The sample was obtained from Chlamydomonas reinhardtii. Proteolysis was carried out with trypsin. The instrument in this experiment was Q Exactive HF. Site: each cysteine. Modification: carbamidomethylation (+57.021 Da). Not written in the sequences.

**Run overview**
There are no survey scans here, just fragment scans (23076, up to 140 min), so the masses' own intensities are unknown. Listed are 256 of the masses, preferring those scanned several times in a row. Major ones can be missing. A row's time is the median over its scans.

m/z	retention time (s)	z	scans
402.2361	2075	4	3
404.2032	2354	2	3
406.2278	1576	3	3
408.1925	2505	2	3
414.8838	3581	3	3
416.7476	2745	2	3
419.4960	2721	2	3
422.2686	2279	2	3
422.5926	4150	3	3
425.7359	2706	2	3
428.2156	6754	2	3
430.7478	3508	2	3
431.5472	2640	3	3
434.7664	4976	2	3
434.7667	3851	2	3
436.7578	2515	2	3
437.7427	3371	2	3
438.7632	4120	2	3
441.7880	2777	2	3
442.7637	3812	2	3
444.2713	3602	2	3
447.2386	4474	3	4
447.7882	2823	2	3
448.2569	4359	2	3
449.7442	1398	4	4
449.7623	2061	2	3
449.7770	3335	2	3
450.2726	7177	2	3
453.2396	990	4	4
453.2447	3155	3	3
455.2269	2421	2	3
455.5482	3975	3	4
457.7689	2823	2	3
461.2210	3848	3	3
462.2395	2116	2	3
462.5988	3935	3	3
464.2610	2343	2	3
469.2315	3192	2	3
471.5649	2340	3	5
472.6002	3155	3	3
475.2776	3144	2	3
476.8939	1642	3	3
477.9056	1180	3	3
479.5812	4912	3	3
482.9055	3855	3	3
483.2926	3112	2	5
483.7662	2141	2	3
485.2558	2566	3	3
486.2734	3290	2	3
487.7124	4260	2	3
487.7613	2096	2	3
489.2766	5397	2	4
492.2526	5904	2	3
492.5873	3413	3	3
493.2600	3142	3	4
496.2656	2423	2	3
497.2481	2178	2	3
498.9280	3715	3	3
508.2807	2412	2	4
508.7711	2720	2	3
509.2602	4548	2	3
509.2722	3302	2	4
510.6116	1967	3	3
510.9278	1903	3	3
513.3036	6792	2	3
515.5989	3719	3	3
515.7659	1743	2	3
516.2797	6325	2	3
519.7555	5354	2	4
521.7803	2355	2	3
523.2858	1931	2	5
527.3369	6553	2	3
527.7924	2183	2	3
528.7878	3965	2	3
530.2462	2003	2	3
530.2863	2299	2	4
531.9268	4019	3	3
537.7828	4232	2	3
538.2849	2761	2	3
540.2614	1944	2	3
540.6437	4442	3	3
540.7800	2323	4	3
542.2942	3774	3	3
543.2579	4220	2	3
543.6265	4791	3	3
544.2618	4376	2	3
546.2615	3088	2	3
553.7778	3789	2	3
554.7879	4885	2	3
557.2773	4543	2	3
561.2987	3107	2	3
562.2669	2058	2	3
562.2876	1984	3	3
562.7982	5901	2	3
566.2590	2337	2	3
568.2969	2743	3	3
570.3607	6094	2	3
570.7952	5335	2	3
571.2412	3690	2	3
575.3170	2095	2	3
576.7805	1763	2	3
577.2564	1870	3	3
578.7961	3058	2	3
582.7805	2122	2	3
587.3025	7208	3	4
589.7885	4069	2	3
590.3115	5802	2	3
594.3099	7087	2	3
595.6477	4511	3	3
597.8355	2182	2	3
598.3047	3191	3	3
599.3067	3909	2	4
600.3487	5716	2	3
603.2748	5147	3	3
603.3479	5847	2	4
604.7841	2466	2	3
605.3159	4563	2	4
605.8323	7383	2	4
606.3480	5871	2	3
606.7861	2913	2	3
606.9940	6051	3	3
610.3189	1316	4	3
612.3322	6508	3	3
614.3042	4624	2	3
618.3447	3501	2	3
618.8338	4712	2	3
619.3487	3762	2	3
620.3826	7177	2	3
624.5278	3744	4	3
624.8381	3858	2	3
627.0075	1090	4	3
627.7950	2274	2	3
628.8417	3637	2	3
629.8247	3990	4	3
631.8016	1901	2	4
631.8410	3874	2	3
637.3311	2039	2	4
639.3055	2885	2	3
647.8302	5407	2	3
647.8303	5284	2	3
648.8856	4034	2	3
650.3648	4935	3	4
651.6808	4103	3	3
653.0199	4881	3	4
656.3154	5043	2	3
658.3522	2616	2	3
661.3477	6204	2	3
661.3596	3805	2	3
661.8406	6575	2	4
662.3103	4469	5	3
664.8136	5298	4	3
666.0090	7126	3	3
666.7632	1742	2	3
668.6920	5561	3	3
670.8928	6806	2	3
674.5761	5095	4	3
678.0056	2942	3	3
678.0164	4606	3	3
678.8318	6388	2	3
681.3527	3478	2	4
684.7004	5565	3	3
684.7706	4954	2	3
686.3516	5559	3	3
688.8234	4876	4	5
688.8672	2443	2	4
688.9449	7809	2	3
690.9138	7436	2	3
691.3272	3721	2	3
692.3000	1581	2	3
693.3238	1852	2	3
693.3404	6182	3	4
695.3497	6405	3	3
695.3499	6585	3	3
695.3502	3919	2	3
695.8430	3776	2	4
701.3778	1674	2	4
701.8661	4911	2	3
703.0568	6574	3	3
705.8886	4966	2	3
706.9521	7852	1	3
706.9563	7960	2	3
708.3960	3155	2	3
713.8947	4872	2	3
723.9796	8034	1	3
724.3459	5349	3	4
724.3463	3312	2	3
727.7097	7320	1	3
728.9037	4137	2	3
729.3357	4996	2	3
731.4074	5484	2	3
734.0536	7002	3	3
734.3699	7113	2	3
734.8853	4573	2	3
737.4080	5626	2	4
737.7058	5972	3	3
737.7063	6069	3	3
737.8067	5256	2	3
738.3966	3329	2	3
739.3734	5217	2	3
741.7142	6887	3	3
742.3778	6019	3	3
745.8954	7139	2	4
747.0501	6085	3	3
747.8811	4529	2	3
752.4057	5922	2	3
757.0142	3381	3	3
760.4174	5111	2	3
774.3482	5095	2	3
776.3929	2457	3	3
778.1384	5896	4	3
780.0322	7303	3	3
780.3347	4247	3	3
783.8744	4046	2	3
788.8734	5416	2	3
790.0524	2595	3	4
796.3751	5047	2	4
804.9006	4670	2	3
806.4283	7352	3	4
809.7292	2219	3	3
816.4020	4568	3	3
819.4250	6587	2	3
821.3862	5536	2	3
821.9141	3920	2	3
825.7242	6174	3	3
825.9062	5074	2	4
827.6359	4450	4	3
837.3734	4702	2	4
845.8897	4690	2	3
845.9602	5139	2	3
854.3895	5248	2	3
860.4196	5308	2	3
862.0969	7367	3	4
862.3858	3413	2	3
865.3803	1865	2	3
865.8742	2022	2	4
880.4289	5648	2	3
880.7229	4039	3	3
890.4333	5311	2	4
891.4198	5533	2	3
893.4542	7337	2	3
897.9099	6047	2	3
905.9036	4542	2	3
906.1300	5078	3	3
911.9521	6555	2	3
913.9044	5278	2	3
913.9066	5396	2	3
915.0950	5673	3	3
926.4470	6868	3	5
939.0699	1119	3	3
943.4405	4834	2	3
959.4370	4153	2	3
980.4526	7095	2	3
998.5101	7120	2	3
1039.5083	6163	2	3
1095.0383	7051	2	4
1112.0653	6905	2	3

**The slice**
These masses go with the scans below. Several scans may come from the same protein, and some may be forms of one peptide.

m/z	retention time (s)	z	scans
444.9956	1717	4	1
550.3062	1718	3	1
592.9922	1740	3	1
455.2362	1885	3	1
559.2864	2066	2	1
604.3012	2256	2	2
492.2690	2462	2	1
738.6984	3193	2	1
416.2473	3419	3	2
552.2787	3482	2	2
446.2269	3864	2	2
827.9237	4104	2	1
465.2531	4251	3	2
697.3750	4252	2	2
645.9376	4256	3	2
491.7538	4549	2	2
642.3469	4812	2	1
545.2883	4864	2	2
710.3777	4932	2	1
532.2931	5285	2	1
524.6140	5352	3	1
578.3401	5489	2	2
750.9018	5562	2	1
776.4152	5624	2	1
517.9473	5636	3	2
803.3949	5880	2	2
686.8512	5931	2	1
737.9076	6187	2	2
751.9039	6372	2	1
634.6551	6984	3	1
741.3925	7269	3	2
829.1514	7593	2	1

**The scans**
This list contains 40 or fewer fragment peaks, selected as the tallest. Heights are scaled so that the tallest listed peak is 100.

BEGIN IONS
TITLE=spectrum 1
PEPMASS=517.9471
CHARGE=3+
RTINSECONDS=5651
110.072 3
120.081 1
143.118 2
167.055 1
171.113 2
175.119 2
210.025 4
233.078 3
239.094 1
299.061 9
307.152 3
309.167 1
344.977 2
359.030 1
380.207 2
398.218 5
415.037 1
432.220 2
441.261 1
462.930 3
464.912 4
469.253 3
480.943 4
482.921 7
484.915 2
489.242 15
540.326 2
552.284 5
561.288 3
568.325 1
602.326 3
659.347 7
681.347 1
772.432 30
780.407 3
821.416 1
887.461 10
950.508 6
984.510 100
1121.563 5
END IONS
Peak assignments: y10 (984.510); y8 (772.432); y5 (489.242); y9 (887.461); y7 (659.347); b9 (950.508); internal FIH (398.218); y11-H2O²⁺ (552.284); y11 (1121.563); y11²⁺ (561.288); immonium H (110.072); internal AFIH (469.253); b7 (780.407); y6 (602.326); a2 (143.118); y4 (432.220); y1 (175.119); a5 (540.326); b2 (171.113); b5 (568.325); immonium F (120.081)
Candidate: VAFIHPDLGLGGAER
Match probability: 99%

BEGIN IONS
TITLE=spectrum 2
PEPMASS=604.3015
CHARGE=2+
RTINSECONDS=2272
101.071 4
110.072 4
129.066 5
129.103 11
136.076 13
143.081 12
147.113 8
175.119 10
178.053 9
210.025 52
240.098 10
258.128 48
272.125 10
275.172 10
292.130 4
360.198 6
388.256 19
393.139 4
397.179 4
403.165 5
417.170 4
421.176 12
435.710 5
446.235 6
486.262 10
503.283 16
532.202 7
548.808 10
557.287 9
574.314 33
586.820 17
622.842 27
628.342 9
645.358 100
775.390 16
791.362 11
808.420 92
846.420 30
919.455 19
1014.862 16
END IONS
Peak assignments: y6 (645.358); y7 (808.420); y8-NH3 (919.455); y3 (388.256); y4 (503.283); immonium Y (136.076); b2 (143.081); y1-H2O (129.103); b3 (272.125); y2 (275.172); y1 (147.113); immonium Q (101.071); internal QY (292.130)
Candidate: AAEQYAADLQK
Match probability: 99%

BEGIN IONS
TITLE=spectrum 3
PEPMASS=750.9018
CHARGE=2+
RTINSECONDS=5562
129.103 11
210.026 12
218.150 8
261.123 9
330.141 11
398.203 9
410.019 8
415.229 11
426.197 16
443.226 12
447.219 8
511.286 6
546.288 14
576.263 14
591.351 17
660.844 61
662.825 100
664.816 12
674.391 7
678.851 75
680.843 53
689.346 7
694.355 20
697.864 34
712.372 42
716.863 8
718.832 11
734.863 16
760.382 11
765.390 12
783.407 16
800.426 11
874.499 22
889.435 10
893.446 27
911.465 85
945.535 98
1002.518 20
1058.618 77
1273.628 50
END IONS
Peak assignments: y13 (1273.628); y10 (1002.518); y6 (576.263); y8 (760.382); y1-H2O (129.103); y9 (889.435); y5 (447.219); y7 (689.346)
Candidate: KVGDVLEAIEGGADK
Match probability: 90%

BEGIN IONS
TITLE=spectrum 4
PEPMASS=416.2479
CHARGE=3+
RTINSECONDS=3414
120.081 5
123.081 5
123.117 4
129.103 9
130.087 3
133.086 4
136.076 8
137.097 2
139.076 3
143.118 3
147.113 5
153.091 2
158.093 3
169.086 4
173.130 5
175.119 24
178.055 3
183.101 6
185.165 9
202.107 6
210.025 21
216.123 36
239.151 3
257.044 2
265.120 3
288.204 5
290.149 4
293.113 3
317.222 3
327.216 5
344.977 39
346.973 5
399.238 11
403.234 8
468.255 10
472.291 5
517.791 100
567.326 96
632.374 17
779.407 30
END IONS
Peak assignments: y8²⁺ (517.791); y9²⁺ (567.326); y6 (779.407); y1 (175.119); y7²⁺ (468.255); a2 (185.165); y3 (403.234); immonium F (120.081); y2 (290.149); y1-NH3 (158.093)
Candidate: IVVRQTFLDR
Match probability: 99%

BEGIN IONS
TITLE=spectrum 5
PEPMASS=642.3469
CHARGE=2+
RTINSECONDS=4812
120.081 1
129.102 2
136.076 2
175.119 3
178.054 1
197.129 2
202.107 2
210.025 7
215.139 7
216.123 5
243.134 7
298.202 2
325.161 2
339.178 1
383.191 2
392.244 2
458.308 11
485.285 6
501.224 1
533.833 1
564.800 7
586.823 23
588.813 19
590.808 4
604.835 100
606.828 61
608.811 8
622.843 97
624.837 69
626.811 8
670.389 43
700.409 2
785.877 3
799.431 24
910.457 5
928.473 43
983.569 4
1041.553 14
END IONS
Peak assignments: y6 (670.389); y8 (928.473); y7 (799.431); y9 (1041.553); y4 (458.308); b2 (243.134); a2 (215.139); y8-H2O (910.457); y1 (175.119); internal PDAV (383.191)
Candidate: ELIEEPDAVIR
Match probability: 99%

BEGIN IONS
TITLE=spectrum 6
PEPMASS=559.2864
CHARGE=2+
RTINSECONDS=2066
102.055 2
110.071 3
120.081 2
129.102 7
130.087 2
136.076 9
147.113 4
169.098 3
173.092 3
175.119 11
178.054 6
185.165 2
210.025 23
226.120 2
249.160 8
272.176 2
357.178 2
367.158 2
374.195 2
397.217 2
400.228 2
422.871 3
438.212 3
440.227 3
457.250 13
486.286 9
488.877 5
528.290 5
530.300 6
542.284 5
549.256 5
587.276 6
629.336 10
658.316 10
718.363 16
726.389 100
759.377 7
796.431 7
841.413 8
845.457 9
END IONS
Peak assignments: y7 (726.389); y4 (457.250); y1 (175.119); y6 (629.336); immonium Y (136.076); a2 (249.160); y8 (841.413); y5 (528.290); internal TA (173.092); y4-NH3 (440.227); internal AP (169.098); internal PQ (226.120)
Candidate: LYDPTAPQGR
Match probability: 99%

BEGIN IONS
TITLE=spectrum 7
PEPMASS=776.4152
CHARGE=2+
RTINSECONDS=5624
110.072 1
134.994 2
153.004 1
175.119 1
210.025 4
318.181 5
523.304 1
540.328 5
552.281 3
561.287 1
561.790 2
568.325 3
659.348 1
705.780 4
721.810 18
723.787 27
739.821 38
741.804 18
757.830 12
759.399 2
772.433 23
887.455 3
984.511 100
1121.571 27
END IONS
The same neutral mass as scan 1, at another charge and at about the same time. Shared peaks include that scan's b5, y1, y7, y8, y9, y10, y11 and y11²⁺.
Peak assignments: y10 (984.511); y11 (1121.571); y8 (772.433); a5 (540.328); b3 (318.181); y9 (887.455); b5 (568.325); y11-H2O²⁺ (552.281); immonium H (110.072); y7 (659.348); y11²⁺ (561.287); y1 (175.119)
Candidate: VAFIHPDLGLGGAER
Match probability: 99%

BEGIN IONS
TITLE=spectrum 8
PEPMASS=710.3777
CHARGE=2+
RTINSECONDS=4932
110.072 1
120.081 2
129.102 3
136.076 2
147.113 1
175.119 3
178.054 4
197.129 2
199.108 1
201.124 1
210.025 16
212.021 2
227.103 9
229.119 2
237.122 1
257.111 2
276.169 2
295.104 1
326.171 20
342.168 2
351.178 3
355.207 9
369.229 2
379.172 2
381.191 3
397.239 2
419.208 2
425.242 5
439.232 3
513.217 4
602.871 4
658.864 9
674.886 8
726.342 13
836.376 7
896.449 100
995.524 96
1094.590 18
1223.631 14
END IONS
Peak assignments: y8 (896.449); y9 (995.524); b3 (326.171); y10 (1094.590); y11 (1223.631); y6 (726.342); internal PE (227.103); b4 (425.242); y1 (175.119); immonium Y (136.076); internal EV (229.119); b2 (197.129); y2 (276.169); internal PE-CO (199.108); internal EV-CO (201.124)
Candidate: VPEVVGLTYGETR
Match probability: 99%

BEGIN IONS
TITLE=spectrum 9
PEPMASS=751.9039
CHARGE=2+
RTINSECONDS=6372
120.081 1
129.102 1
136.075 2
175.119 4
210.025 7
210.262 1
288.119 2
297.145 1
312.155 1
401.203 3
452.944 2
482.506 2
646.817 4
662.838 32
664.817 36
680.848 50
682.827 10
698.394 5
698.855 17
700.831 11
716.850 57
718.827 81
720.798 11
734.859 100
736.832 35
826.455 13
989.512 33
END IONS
Peak assignments: y7 (989.512); y6 (826.455); y5 (698.394); y1 (175.119); b4 (401.203); immonium Y (136.075); b3-H2O (312.155); immonium F (120.081)
Candidate: LSEALYQTFFKR
Match probability: 90%

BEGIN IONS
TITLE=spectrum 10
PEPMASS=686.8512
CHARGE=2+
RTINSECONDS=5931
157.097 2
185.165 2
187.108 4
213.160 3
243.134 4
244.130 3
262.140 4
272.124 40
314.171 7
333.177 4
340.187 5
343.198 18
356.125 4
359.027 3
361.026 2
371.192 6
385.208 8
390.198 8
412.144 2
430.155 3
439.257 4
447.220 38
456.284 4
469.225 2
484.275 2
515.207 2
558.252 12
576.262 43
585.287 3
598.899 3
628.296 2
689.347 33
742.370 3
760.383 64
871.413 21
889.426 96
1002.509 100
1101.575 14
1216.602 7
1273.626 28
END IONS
Against scan 3, this peptide measures about 128.10 Da lighter. The peaks in common include that scan's y5, y6, y7, y8, y9, y10 and y13.
Peak assignments: y10 (1002.509); y9 (889.426); y8 (760.383); y6 (576.262); b3 (272.124); y5 (447.220); y7 (689.347); y13 (1273.626); y9-H2O (871.413); a4 (343.198); y11 (1101.575); y6-H2O (558.252); internal GDVL (385.208); y4 (390.198); y12 (1216.602); internal LEA (314.171); b4 (371.192); y2 (262.140); y3 (333.177); internal LE (243.134); a5 (456.284); y8-H2O (742.370); a3 (244.130); internal VL (213.160); b5 (484.275); internal VL-CO (185.165); b2 (157.097)
Candidate: VGDVLEAIEGGADK
Match probability: 99%

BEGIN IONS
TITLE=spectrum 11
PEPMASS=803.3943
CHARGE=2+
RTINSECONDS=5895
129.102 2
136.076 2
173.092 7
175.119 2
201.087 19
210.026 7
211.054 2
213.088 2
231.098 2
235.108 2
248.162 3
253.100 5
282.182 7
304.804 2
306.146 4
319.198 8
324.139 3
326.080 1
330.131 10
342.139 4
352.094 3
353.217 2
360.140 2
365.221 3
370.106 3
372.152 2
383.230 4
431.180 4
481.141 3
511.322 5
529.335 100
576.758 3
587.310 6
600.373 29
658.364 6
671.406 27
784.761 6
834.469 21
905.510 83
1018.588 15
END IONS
Peak assignments: no assignments
Candidate: no confident match

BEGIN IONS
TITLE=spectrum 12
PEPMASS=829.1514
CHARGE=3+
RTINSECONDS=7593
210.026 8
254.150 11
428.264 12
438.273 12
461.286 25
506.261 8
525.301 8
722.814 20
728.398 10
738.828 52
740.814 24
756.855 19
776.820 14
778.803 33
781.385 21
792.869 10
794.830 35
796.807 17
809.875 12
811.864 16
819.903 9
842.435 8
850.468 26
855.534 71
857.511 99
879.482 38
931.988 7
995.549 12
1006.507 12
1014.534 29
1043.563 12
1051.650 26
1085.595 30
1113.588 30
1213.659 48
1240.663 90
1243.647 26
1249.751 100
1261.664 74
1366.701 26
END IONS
Peak assignments: y13 (1249.751); y9 (855.534); y11 (1051.650); y9²⁺ (428.264); b12 (995.549); internal PVAVA (438.273); b9 (728.398)
Candidate: AALATGTAAPVAVAAPTPVPVAASLGLK
Match probability: 60%

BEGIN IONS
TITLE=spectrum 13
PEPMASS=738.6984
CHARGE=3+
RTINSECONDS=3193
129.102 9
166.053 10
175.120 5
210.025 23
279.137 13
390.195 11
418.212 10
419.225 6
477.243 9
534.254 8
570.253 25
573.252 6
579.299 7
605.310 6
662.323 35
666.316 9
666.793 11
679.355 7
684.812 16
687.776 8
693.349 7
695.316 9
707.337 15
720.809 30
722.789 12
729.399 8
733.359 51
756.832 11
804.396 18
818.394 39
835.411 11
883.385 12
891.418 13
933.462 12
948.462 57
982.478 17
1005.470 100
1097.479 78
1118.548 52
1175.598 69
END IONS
Peak assignments: y12 (1005.470); y11 (948.462); y13 (1118.548); y8 (733.359); b7-NH3 (818.394); y7 (662.323); y9 (804.396); b6 (707.337); y10 (891.418); b7 (835.411); b7²⁺ (418.212); y5 (477.243); b5 (579.299); a6 (679.355); y6 (605.310); y1 (175.120)
Candidate: QEAHLQQLM[Oxidation]LGGSAAGQSGSAR picked at isotope +1
Match probability: 99%

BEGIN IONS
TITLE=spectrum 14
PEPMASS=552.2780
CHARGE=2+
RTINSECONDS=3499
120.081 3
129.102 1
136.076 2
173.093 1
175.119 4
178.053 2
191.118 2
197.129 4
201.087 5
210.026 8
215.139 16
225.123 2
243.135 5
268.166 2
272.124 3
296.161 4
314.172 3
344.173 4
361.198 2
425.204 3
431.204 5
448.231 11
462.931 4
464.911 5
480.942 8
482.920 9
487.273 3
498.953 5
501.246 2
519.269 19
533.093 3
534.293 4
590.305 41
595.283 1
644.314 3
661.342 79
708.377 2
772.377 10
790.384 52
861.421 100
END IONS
Peak assignments: y8 (861.421); y6 (661.342); y7 (790.384); y5 (590.305); y4 (519.269); a2 (215.139); y3 (448.231); y7-H2O (772.377); b2 (243.135); internal AE (201.087); y3-NH3 (431.204); b3-H2O (296.161); y2-NH3 (344.173); y1 (175.119); internal AEA (272.124); b4-H2O (425.204); b3 (314.172); y6-NH3 (644.314); b2-H2O (225.123); y2 (361.198); internal AE-CO (173.093)
Candidate: ELAEAAASWR
Match probability: 99%

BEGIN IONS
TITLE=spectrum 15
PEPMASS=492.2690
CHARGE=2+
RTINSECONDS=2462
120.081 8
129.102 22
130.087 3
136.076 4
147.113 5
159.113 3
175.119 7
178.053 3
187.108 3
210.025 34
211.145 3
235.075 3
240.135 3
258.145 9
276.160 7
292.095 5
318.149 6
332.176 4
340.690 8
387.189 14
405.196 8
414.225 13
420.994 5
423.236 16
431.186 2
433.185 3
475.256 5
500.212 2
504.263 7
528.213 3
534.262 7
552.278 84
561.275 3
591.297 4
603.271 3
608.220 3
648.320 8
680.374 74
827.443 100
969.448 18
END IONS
Peak assignments: y6 (827.443); y4 (552.278); y5 (680.374); a2 (129.102); y3 (423.236); y6²⁺ (414.225); internal KE (258.145); immonium F (120.081); y5²⁺ (340.690); y1 (175.119); y5-NH3²⁺ (332.176); internal KE-H2O (240.135)
Candidate: GVFKETFR
Match probability: 99%

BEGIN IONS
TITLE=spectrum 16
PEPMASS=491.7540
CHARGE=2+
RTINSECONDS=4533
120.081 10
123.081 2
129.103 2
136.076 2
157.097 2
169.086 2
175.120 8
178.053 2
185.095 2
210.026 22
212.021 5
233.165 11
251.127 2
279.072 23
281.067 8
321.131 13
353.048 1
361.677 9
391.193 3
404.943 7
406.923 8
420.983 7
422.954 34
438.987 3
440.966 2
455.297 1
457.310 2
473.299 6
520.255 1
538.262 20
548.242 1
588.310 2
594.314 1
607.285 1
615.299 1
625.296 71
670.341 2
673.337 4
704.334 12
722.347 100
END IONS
Peak assignments: y6 (722.347); y5 (625.296); y4 (538.262); y6-H2O (704.334); a2 (233.165); immonium F (120.081); y6²⁺ (361.677); y1 (175.120); y3 (391.193); y5-H2O (607.285); y4-H2O (520.255)
Candidate: FLPSFTDR
Match probability: 99%

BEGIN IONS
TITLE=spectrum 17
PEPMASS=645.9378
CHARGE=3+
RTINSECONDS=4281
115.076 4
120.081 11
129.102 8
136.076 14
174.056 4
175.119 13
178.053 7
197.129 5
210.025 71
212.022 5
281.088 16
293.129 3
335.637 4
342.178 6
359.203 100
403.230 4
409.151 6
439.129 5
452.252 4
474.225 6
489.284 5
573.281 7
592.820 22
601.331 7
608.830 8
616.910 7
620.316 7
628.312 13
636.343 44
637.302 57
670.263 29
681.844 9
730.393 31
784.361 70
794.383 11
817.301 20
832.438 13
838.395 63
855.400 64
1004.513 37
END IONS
Peak assignments: y3 (359.203); y6 (784.361); y7 (855.400); y5 (637.302); b6 (670.263); b7 (817.301); immonium Y (136.076); y1 (175.119); immonium F (120.081); y3-NH3 (342.178); b7²⁺ (409.151); y4 (474.225); b6²⁺ (335.637)
Candidate: CGHTVDM[Oxidation]YTAFYDPSR
Match probability: 99%

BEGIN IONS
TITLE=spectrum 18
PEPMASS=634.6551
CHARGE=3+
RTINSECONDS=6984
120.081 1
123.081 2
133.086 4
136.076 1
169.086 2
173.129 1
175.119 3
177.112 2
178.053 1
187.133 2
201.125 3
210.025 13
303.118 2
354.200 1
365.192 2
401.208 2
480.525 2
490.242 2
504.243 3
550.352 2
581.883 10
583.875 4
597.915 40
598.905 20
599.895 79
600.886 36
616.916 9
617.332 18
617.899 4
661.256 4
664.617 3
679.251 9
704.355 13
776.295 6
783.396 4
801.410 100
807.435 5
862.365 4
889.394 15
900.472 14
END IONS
Peak assignments: y7 (801.410); y5 (617.332); b8 (889.394); y8 (900.472); y6 (704.355); b6 (679.251); b7 (776.295); y7-H2O (783.396); b6-H2O (661.256); internal SL (201.125); y1 (175.119); y4 (504.243); y7²⁺ (401.208); immonium F (120.081); internal SL-CO (173.129)
Candidate: FGTEEDPIIVPSLEAER
Match probability: 99%

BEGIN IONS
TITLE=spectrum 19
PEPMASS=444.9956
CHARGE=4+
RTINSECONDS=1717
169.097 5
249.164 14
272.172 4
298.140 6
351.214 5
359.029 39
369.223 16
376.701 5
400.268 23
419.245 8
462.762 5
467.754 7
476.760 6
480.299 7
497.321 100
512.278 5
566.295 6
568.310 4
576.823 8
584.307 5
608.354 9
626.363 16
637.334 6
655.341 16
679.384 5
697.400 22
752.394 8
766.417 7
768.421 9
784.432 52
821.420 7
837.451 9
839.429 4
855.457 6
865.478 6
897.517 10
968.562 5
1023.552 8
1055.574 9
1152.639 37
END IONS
Peak assignments: y4 (497.321); y7 (784.432); y11 (1152.639); y3 (400.268); y6 (697.400); y5 (626.363); y4²⁺ (249.164); y8 (897.517); y5-H2O (608.354); y11²⁺ (576.823); y7-H2O (766.417); y4-NH3 (480.299); internal PAE (298.140); y9 (968.562); internal PPR (351.214); internal AP (169.097); y6-H2O (679.384); y11-NH3²⁺ (568.310)
Candidate: GAPAEAKPSALSAEPPRK
Match probability: 99%

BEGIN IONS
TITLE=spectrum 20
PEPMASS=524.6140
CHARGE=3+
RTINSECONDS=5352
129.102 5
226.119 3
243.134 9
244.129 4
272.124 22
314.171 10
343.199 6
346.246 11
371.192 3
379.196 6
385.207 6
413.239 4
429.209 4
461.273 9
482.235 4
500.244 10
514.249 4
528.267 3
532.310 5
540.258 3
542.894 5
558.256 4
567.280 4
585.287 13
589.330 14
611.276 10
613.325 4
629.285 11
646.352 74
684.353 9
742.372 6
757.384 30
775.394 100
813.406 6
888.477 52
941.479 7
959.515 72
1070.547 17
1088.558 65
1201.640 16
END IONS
Compared with scan 10, the neutral mass is about 199.13 Da heavier. Shared peaks include that scan's b3 and b4. Shifted by that mass: that scan's y2 to 461.273 (y4 here), y3 to 532.310 (y5 here), y4 to 589.330 (y6 here), y5 to 646.352 (y7 here), y6 to 775.394 (y8 here).
Peak assignments: y8 (775.394); y7 (646.352); y10 (959.515); y11 (1088.558); y9 (888.477); y8-H2O (757.384); b3 (272.124); y11-H2O (1070.547); y12 (1201.640); y6 (589.330); y3 (346.246); internal LEA (314.171); y4 (461.273); b7 (684.353); internal LE (243.134); a4 (343.199); internal GDVL (385.207); y8-H2O²⁺ (379.196); a2 (129.102); y5 (532.310); internal VLEA (413.239); a3 (244.129); b6 (613.325); b4 (371.192)
Candidate: VGDVLEAIEGGADKAK
Match probability: 99%

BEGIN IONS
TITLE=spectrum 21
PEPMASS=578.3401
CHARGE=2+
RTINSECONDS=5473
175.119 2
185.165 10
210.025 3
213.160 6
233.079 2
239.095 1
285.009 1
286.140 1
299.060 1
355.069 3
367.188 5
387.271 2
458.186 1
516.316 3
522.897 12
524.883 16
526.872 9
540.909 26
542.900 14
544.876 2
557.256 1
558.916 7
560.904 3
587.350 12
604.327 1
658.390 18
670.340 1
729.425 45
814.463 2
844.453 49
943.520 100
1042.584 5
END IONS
Peak assignments: y9 (943.520); y8 (844.453); y7 (729.425); y6 (658.390); y5 (587.350); a2 (185.165); b2 (213.160); y10 (1042.584); y4 (516.316); y1 (175.119); y3 (387.271); internal VDA (286.140)
Candidate: LVVDAAAELVR
Match probability: 99%

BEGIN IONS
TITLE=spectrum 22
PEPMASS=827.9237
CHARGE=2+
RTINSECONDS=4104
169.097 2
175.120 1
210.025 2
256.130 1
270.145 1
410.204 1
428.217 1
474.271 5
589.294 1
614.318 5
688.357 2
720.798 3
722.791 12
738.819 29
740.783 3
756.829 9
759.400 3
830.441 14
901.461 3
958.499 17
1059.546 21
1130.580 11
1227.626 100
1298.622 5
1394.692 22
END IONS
Peak assignments: y13 (1227.626); y11 (1059.546); y10 (958.499); y8 (830.441); y12 (1130.580); y4 (474.271); y13²⁺ (614.318); y9 (901.461); y7 (759.400); y6 (688.357); internal PA (169.097); y5 (589.294); internal ASP (256.130); y1 (175.120); internal PAT (270.145); b5 (428.217); b5-H2O (410.204)
Candidate: TASPAPATGAAAVDALDR
Match probability: 98%

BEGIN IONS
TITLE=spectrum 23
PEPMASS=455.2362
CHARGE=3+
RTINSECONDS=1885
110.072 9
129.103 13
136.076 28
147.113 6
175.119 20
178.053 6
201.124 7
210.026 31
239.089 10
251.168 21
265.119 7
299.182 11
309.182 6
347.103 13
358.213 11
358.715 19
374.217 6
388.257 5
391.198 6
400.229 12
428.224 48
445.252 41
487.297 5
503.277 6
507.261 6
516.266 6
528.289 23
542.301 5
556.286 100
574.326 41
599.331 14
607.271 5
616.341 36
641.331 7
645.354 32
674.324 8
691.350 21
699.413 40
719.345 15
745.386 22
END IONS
Compared with scan 2, this peptide measures about 156.10 Da heavier. Recurring here: scan 2's y1, y3, y4 and y6. Moved by the same mass: that scan's b2 to 299.182 (b3 here), b3 to 428.224 (b4 here).
Peak assignments: b5 (556.286); b4 (428.224); y5 (574.326); y6 (645.354); immonium Y (136.076); a5 (528.289); a6 (691.350); b6 (719.345); y1-H2O (129.103); a4 (400.229); b3 (299.182); y1 (147.113); y4 (503.277); y3 (388.257)
Candidate: RAAEQYAADLQK
Match probability: 99%

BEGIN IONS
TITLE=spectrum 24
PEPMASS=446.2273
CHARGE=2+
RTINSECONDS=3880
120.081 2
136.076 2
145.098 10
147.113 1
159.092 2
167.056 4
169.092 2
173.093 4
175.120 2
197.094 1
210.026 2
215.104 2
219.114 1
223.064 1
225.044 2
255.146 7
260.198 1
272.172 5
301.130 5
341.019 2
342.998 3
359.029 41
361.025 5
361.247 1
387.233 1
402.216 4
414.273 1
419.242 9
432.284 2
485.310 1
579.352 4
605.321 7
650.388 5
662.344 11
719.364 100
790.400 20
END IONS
Peak assignments: y6 (719.364); y7 (790.400); y5 (662.344); a2 (145.098); y3 (419.242); y4 (605.321); y2-NH3 (255.146); y2 (272.172); internal GGW (301.130); b2 (173.093); y3-NH3 (402.216); immonium F (120.081); y1 (175.120); immonium W (159.092)
Candidate: TAGGWFPR
Match probability: 99%

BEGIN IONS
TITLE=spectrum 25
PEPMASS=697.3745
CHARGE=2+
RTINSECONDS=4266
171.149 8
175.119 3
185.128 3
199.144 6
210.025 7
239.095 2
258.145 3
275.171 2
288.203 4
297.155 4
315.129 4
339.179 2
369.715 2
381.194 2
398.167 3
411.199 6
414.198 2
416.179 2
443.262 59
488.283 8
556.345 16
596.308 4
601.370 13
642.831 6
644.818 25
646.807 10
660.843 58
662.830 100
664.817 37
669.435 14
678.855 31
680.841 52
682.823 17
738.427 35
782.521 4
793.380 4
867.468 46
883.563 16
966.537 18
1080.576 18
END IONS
Peak assignments: y7 (867.468); y6 (738.427); y9 (1080.576); y8 (966.537); y5 (601.370); y4 (488.283); y2 (288.203); y10-H2O²⁺ (596.308); b7 (793.380); internal AEN (315.129); b2 (185.128); y1 (175.119); internal AENV (414.198); y6²⁺ (369.715)
Candidate: LAENVEHLAELR
Match probability: 99%

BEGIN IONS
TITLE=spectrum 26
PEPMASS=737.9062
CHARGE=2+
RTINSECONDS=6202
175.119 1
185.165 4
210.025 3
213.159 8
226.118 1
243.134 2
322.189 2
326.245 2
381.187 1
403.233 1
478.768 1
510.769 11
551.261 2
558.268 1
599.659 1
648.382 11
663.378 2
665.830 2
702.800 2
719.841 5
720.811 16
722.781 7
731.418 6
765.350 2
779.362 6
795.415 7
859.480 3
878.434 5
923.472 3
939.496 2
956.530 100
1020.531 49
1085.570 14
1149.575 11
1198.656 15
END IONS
Peak assignments: y9-CH4SO (956.530); y9 (1020.531); y11-CH4SO (1198.656); y10-CH4SO (1085.570); y9²⁺ (510.769); y6 (648.382); y10 (1149.575); b2 (213.159); y7 (795.415); y7-CH4SO (731.418); a2 (185.165); y8 (923.472); y8-CH4SO (859.480); b3 (326.245); y2 (322.189); b6-NH3 (663.378); y9-CH4SO²⁺ (478.768); y1 (175.119)
Candidate: VLLEPQM[Oxidation]GGVIFR
Match probability: 99%

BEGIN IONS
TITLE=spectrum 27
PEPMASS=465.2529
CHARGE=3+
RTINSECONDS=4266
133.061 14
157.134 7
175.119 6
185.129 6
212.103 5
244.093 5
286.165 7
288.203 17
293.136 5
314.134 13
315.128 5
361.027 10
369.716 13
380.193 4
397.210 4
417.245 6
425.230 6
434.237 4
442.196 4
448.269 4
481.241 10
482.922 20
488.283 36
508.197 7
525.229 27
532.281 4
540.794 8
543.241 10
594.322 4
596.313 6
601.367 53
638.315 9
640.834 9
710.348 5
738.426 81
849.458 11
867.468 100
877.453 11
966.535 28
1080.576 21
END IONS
The same neutral mass as scan 25, in a different charge state and at about the same time. Recurring here: scan 25's y2, y4, y5, y6, y6²⁺, y7, y8 and y9.
Peak assignments: y7 (867.468); y6 (738.426); y5 (601.367); y4 (488.283); y8 (966.535); y9 (1080.576); y2 (288.203); y6²⁺ (369.716); y7-H2O (849.458); y11²⁺ (640.834); b6-H2O (638.315); y9²⁺ (540.794); a2 (157.134); y7-H2O²⁺ (425.230); y10-H2O²⁺ (596.313); y3 (417.245); y1 (175.119); b2 (185.129); internal EN (244.093); internal AEN (315.128); y7²⁺ (434.237); y9-NH3²⁺ (532.281); internal EHL (380.193)
Candidate: LAENVEHLAELR
Match probability: 99%

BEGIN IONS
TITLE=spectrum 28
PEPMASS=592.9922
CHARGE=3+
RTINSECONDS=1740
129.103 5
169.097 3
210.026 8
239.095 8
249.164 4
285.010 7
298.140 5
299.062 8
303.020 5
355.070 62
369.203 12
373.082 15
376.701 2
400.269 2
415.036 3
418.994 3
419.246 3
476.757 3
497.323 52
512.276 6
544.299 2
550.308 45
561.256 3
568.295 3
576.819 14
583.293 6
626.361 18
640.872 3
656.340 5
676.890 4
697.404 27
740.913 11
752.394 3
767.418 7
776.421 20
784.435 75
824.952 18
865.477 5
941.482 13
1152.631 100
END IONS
The same neutral mass as scan 19, in a different charge state and at about the same time. The peaks in common include scan 19's y3, y4, y4²⁺, y5, y6, y7, y11 and y11²⁺.
Peak assignments: y11 (1152.631); y7 (784.435); y4 (497.323); y16³⁺ (550.308); y6 (697.404); y15²⁺ (776.421); y16²⁺ (824.952); y5 (626.361); y11²⁺ (576.819); y14²⁺ (740.913); y7-NH3 (767.418); y1-H2O (129.103); internal PAE (298.140); y4²⁺ (249.164); internal AP (169.097); y12²⁺ (640.872); y3 (400.269)
Candidate: GAPAEAKPSALSAEPPRK
Match probability: 99%

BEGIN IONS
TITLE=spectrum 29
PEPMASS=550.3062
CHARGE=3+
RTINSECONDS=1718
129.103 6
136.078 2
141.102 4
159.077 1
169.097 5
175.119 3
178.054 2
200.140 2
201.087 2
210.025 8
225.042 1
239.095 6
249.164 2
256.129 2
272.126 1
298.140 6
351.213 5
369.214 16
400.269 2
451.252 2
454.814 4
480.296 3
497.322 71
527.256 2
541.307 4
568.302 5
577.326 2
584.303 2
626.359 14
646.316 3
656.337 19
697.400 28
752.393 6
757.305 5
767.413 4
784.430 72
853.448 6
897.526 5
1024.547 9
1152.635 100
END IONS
Compared with scan 19, this peptide measures about 128.06 Da lighter. Shared peaks include scan 19's y3, y4, y4²⁺, y5, y6, y7, y8 and y11.
Peak assignments: y11 (1152.635); y7 (784.430); y4 (497.322); y6 (697.400); internal PSAL (369.214); y5 (626.359); b8 (752.393); y1-H2O (129.103); b3 (298.140); y8 (897.526); b2 (169.097); y11-NH3²⁺ (568.302); internal PPR (351.213); y7-NH3 (767.413); a2 (141.102); y4-NH3 (480.296); internal AK (200.140); internal PSA (256.129); y3 (400.269); internal AE (201.087); y4²⁺ (249.164); internal AEA (272.126); internal SA (159.077)
Candidate: PAEAKPSALSAEPPRK
Match probability: 99%

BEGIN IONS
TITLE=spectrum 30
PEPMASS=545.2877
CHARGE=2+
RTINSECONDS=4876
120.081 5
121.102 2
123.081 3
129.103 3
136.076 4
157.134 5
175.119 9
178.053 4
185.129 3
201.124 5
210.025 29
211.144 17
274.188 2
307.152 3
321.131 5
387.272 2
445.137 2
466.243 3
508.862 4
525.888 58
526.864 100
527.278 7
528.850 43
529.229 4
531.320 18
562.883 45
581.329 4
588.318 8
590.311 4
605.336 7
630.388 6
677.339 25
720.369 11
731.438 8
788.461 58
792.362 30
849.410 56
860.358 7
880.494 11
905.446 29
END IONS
Peak assignments: y7 (792.362); y8 (905.446); y6 (677.339); y1 (175.119); a2 (157.134); y5 (590.311); b2 (185.129)
Candidate: ALLDSWSAAR
Match probability: 99%

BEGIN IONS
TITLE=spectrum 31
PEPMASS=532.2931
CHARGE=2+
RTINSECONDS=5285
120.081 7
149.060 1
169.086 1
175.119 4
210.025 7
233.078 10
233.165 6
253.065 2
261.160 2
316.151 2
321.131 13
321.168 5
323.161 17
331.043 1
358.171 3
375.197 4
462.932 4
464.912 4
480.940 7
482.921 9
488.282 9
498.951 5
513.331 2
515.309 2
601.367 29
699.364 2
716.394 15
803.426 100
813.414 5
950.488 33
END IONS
Peak assignments: y7 (803.426); y8 (950.488); y5 (601.367); y6 (716.394); y4 (488.282); immonium F (120.081); a2 (233.165); y1 (175.119); y3 (375.197); y3-NH3 (358.171); b2 (261.160); internal SDI (316.151); y6-NH3 (699.364)
Candidate: LFSDIIAER
Match probability: 99%

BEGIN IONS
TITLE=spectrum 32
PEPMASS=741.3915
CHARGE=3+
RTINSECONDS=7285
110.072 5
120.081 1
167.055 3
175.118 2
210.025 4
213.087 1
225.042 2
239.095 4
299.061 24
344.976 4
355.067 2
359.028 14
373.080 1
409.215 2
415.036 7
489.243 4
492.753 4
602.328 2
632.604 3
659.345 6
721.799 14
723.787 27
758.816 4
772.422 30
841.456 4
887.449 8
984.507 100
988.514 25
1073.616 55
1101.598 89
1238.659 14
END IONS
Relative to scan 1, the neutral mass is about 670.33 Da heavier. The peaks in common include that scan's y1, y5, y6, y7, y8, y9 and y10. Shifted by that mass: that scan's b2 to 841.456 (b9 here), b5 to 1238.659 (b12 here).
Peak assignments: y10 (984.507); b11 (1101.598); y8 (772.422); b10 (988.514); b12 (1238.659); y9 (887.449); y7 (659.345); immonium H (110.072); b9 (841.456); y10²⁺ (492.753); y5 (489.243); y6 (602.328); y1 (175.118); internal PD (213.087); immonium F (120.081)
Candidate: [Acetyl]-ASGSGLRVAFIHPDLGLGGAER
Match probability: 90%

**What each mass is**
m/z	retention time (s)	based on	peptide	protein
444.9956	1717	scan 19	GAPAEAKPSALSAEPPRK	Uncharacterized protein (A8HRZ4)
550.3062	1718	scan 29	PAEAKPSALSAEPPRK	Uncharacterized protein (A8HRZ4)
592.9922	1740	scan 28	GAPAEAKPSALSAEPPRK	Uncharacterized protein (A8HRZ4)
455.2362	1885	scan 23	RAAEQYAADLQK	AAA+ ATPase domain-containing protein (A0A2K3DV76)
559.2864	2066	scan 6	LYDPTAPQGR	Peroxisomal membrane protein PEX14 (A0A2K3DBE3)
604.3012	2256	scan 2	AAEQYAADLQK	AAA+ ATPase domain-containing protein (A0A2K3DV76)
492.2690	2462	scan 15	GVFKETFR	Alpha-1,3/1,6-mannosyltransferase ALG2 (A0A2K3E1V4)
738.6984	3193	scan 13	QEAHLQQLM[Oxidation]LGGSAAGQSGSAR picked at isotope +1	Peroxisomal membrane protein PEX14 (A0A2K3DBE3)
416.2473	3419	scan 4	IVVRQTFLDR	DUF1214 domain-containing protein (A0A2K3E602)
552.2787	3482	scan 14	ELAEAAASWR	Alpha-1,3/1,6-mannosyltransferase ALG2 (A0A2K3E1V4)
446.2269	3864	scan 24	TAGGWFPR	Alpha-1,3/1,6-mannosyltransferase ALG2 (A0A2K3E1V4)
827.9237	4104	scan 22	TASPAPATGAAAVDALDR	DUF1214 domain-containing protein (A0A2K3E602)
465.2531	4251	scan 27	LAENVEHLAELR	Alpha-1,3/1,6-mannosyltransferase ALG2 (A0A2K3E1V4)
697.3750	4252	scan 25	LAENVEHLAELR	Alpha-1,3/1,6-mannosyltransferase ALG2 (A0A2K3E1V4)
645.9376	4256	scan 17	CGHTVDM[Oxidation]YTAFYDPSR	Alpha-1,3/1,6-mannosyltransferase ALG2 (A0A2K3E1V4)
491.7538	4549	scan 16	FLPSFTDR	Alpha-1,3/1,6-mannosyltransferase ALG2 (A0A2K3E1V4)
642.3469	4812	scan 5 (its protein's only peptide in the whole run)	ELIEEPDAVIR	Uncharacterized protein (A0A2K3E6D4) (rests on one peptide)
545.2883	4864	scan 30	ALLDSWSAAR	Peroxisomal membrane protein PEX14 (A0A2K3DBE3)
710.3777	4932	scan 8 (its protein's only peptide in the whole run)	VPEVVGLTYGETR	CASTOR/POLLUX/SYM8 ion channel conserved domain-containing protein (A0A2K3CXK4) (rests on one peptide)
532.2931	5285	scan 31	LFSDIIAER	Complex III subunit 9 (A8JC51)
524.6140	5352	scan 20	VGDVLEAIEGGADKAK	Uncharacterized protein (A8HRZ4)
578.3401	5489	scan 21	LVVDAAAELVR	Alpha-1,3/1,6-mannosyltransferase ALG2 (A0A2K3E1V4)
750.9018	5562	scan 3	KVGDVLEAIEGGADK	Uncharacterized protein (A8HRZ4)
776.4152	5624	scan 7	VAFIHPDLGLGGAER	Alpha-1,3/1,6-mannosyltransferase ALG2 (A0A2K3E1V4)
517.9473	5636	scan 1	VAFIHPDLGLGGAER	Alpha-1,3/1,6-mannosyltransferase ALG2 (A0A2K3E1V4)
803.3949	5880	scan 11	unassigned	-
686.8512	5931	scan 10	VGDVLEAIEGGADK	Uncharacterized protein (A8HRZ4)
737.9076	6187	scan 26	VLLEPQM[Oxidation]GGVIFR	HVA22-like protein (A0A2K3CNN3)
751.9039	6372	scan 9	LSEALYQTFFKR	Complex III subunit 9 (A8JC51)
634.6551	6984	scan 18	FGTEEDPIIVPSLEAER	Uncharacterized protein (A8HRZ4)
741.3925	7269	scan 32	[Acetyl]-ASGSGLRVAFIHPDLGLGGAER	Alpha-1,3/1,6-mannosyltransferase ALG2 (A0A2K3E1V4)
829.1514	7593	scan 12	AALATGTAAPVAVAAPTPVPVAASLGLK (uncertain)	HVA22-like protein (A0A2K3CNN3), if the peptide is right

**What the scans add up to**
- Scans 1, 7, 14, 15, 16, 17, 21, 24, 25, 27 and 32: 9 peptides of Alpha-1,3/1,6-mannosyltransferase ALG2 (CHLRE_02g095147v5, A0A2K3E1V4). These scans cover residues 2-50, 64-71, 181-188, 211-220, 299-310 and 324-331 of its 471 residues.
- Scans 2 and 23: 2 peptides of AAA+ ATPase domain-containing protein (CHLRE_03g144967v5, A0A2K3DV76). These scans cover residues 178-189 of its 621 residues.
- Scans 3, 10, 18, 19, 20, 28 and 29: 6 peptides of Uncharacterized protein (CHLRE_13g567600v5, A8HRZ4). These scans cover residues 59-76, 96-112 and 156-172 of its 175 residues.
- Scans 4 and 22: 2 peptides of DUF1214 domain-containing protein (CHLRE_01g018450v5, A0A2K3E602). These scans cover residues 46-63 and 189-198 of its 443 residues.
- Scans 6, 13 and 30: 3 peptides of Peroxisomal membrane protein PEX14 (CHLRE_10g454025v5, A0A2K3DBE3). These scans cover residues 216-225, 269-290 and 471-480 of its 484 residues.
- Scans 9 and 31: 2 peptides of Complex III subunit 9 (CHLRE_11g468950v5, A8JC51). These scans cover residues 5-16 and 51-59 of its 60 residues.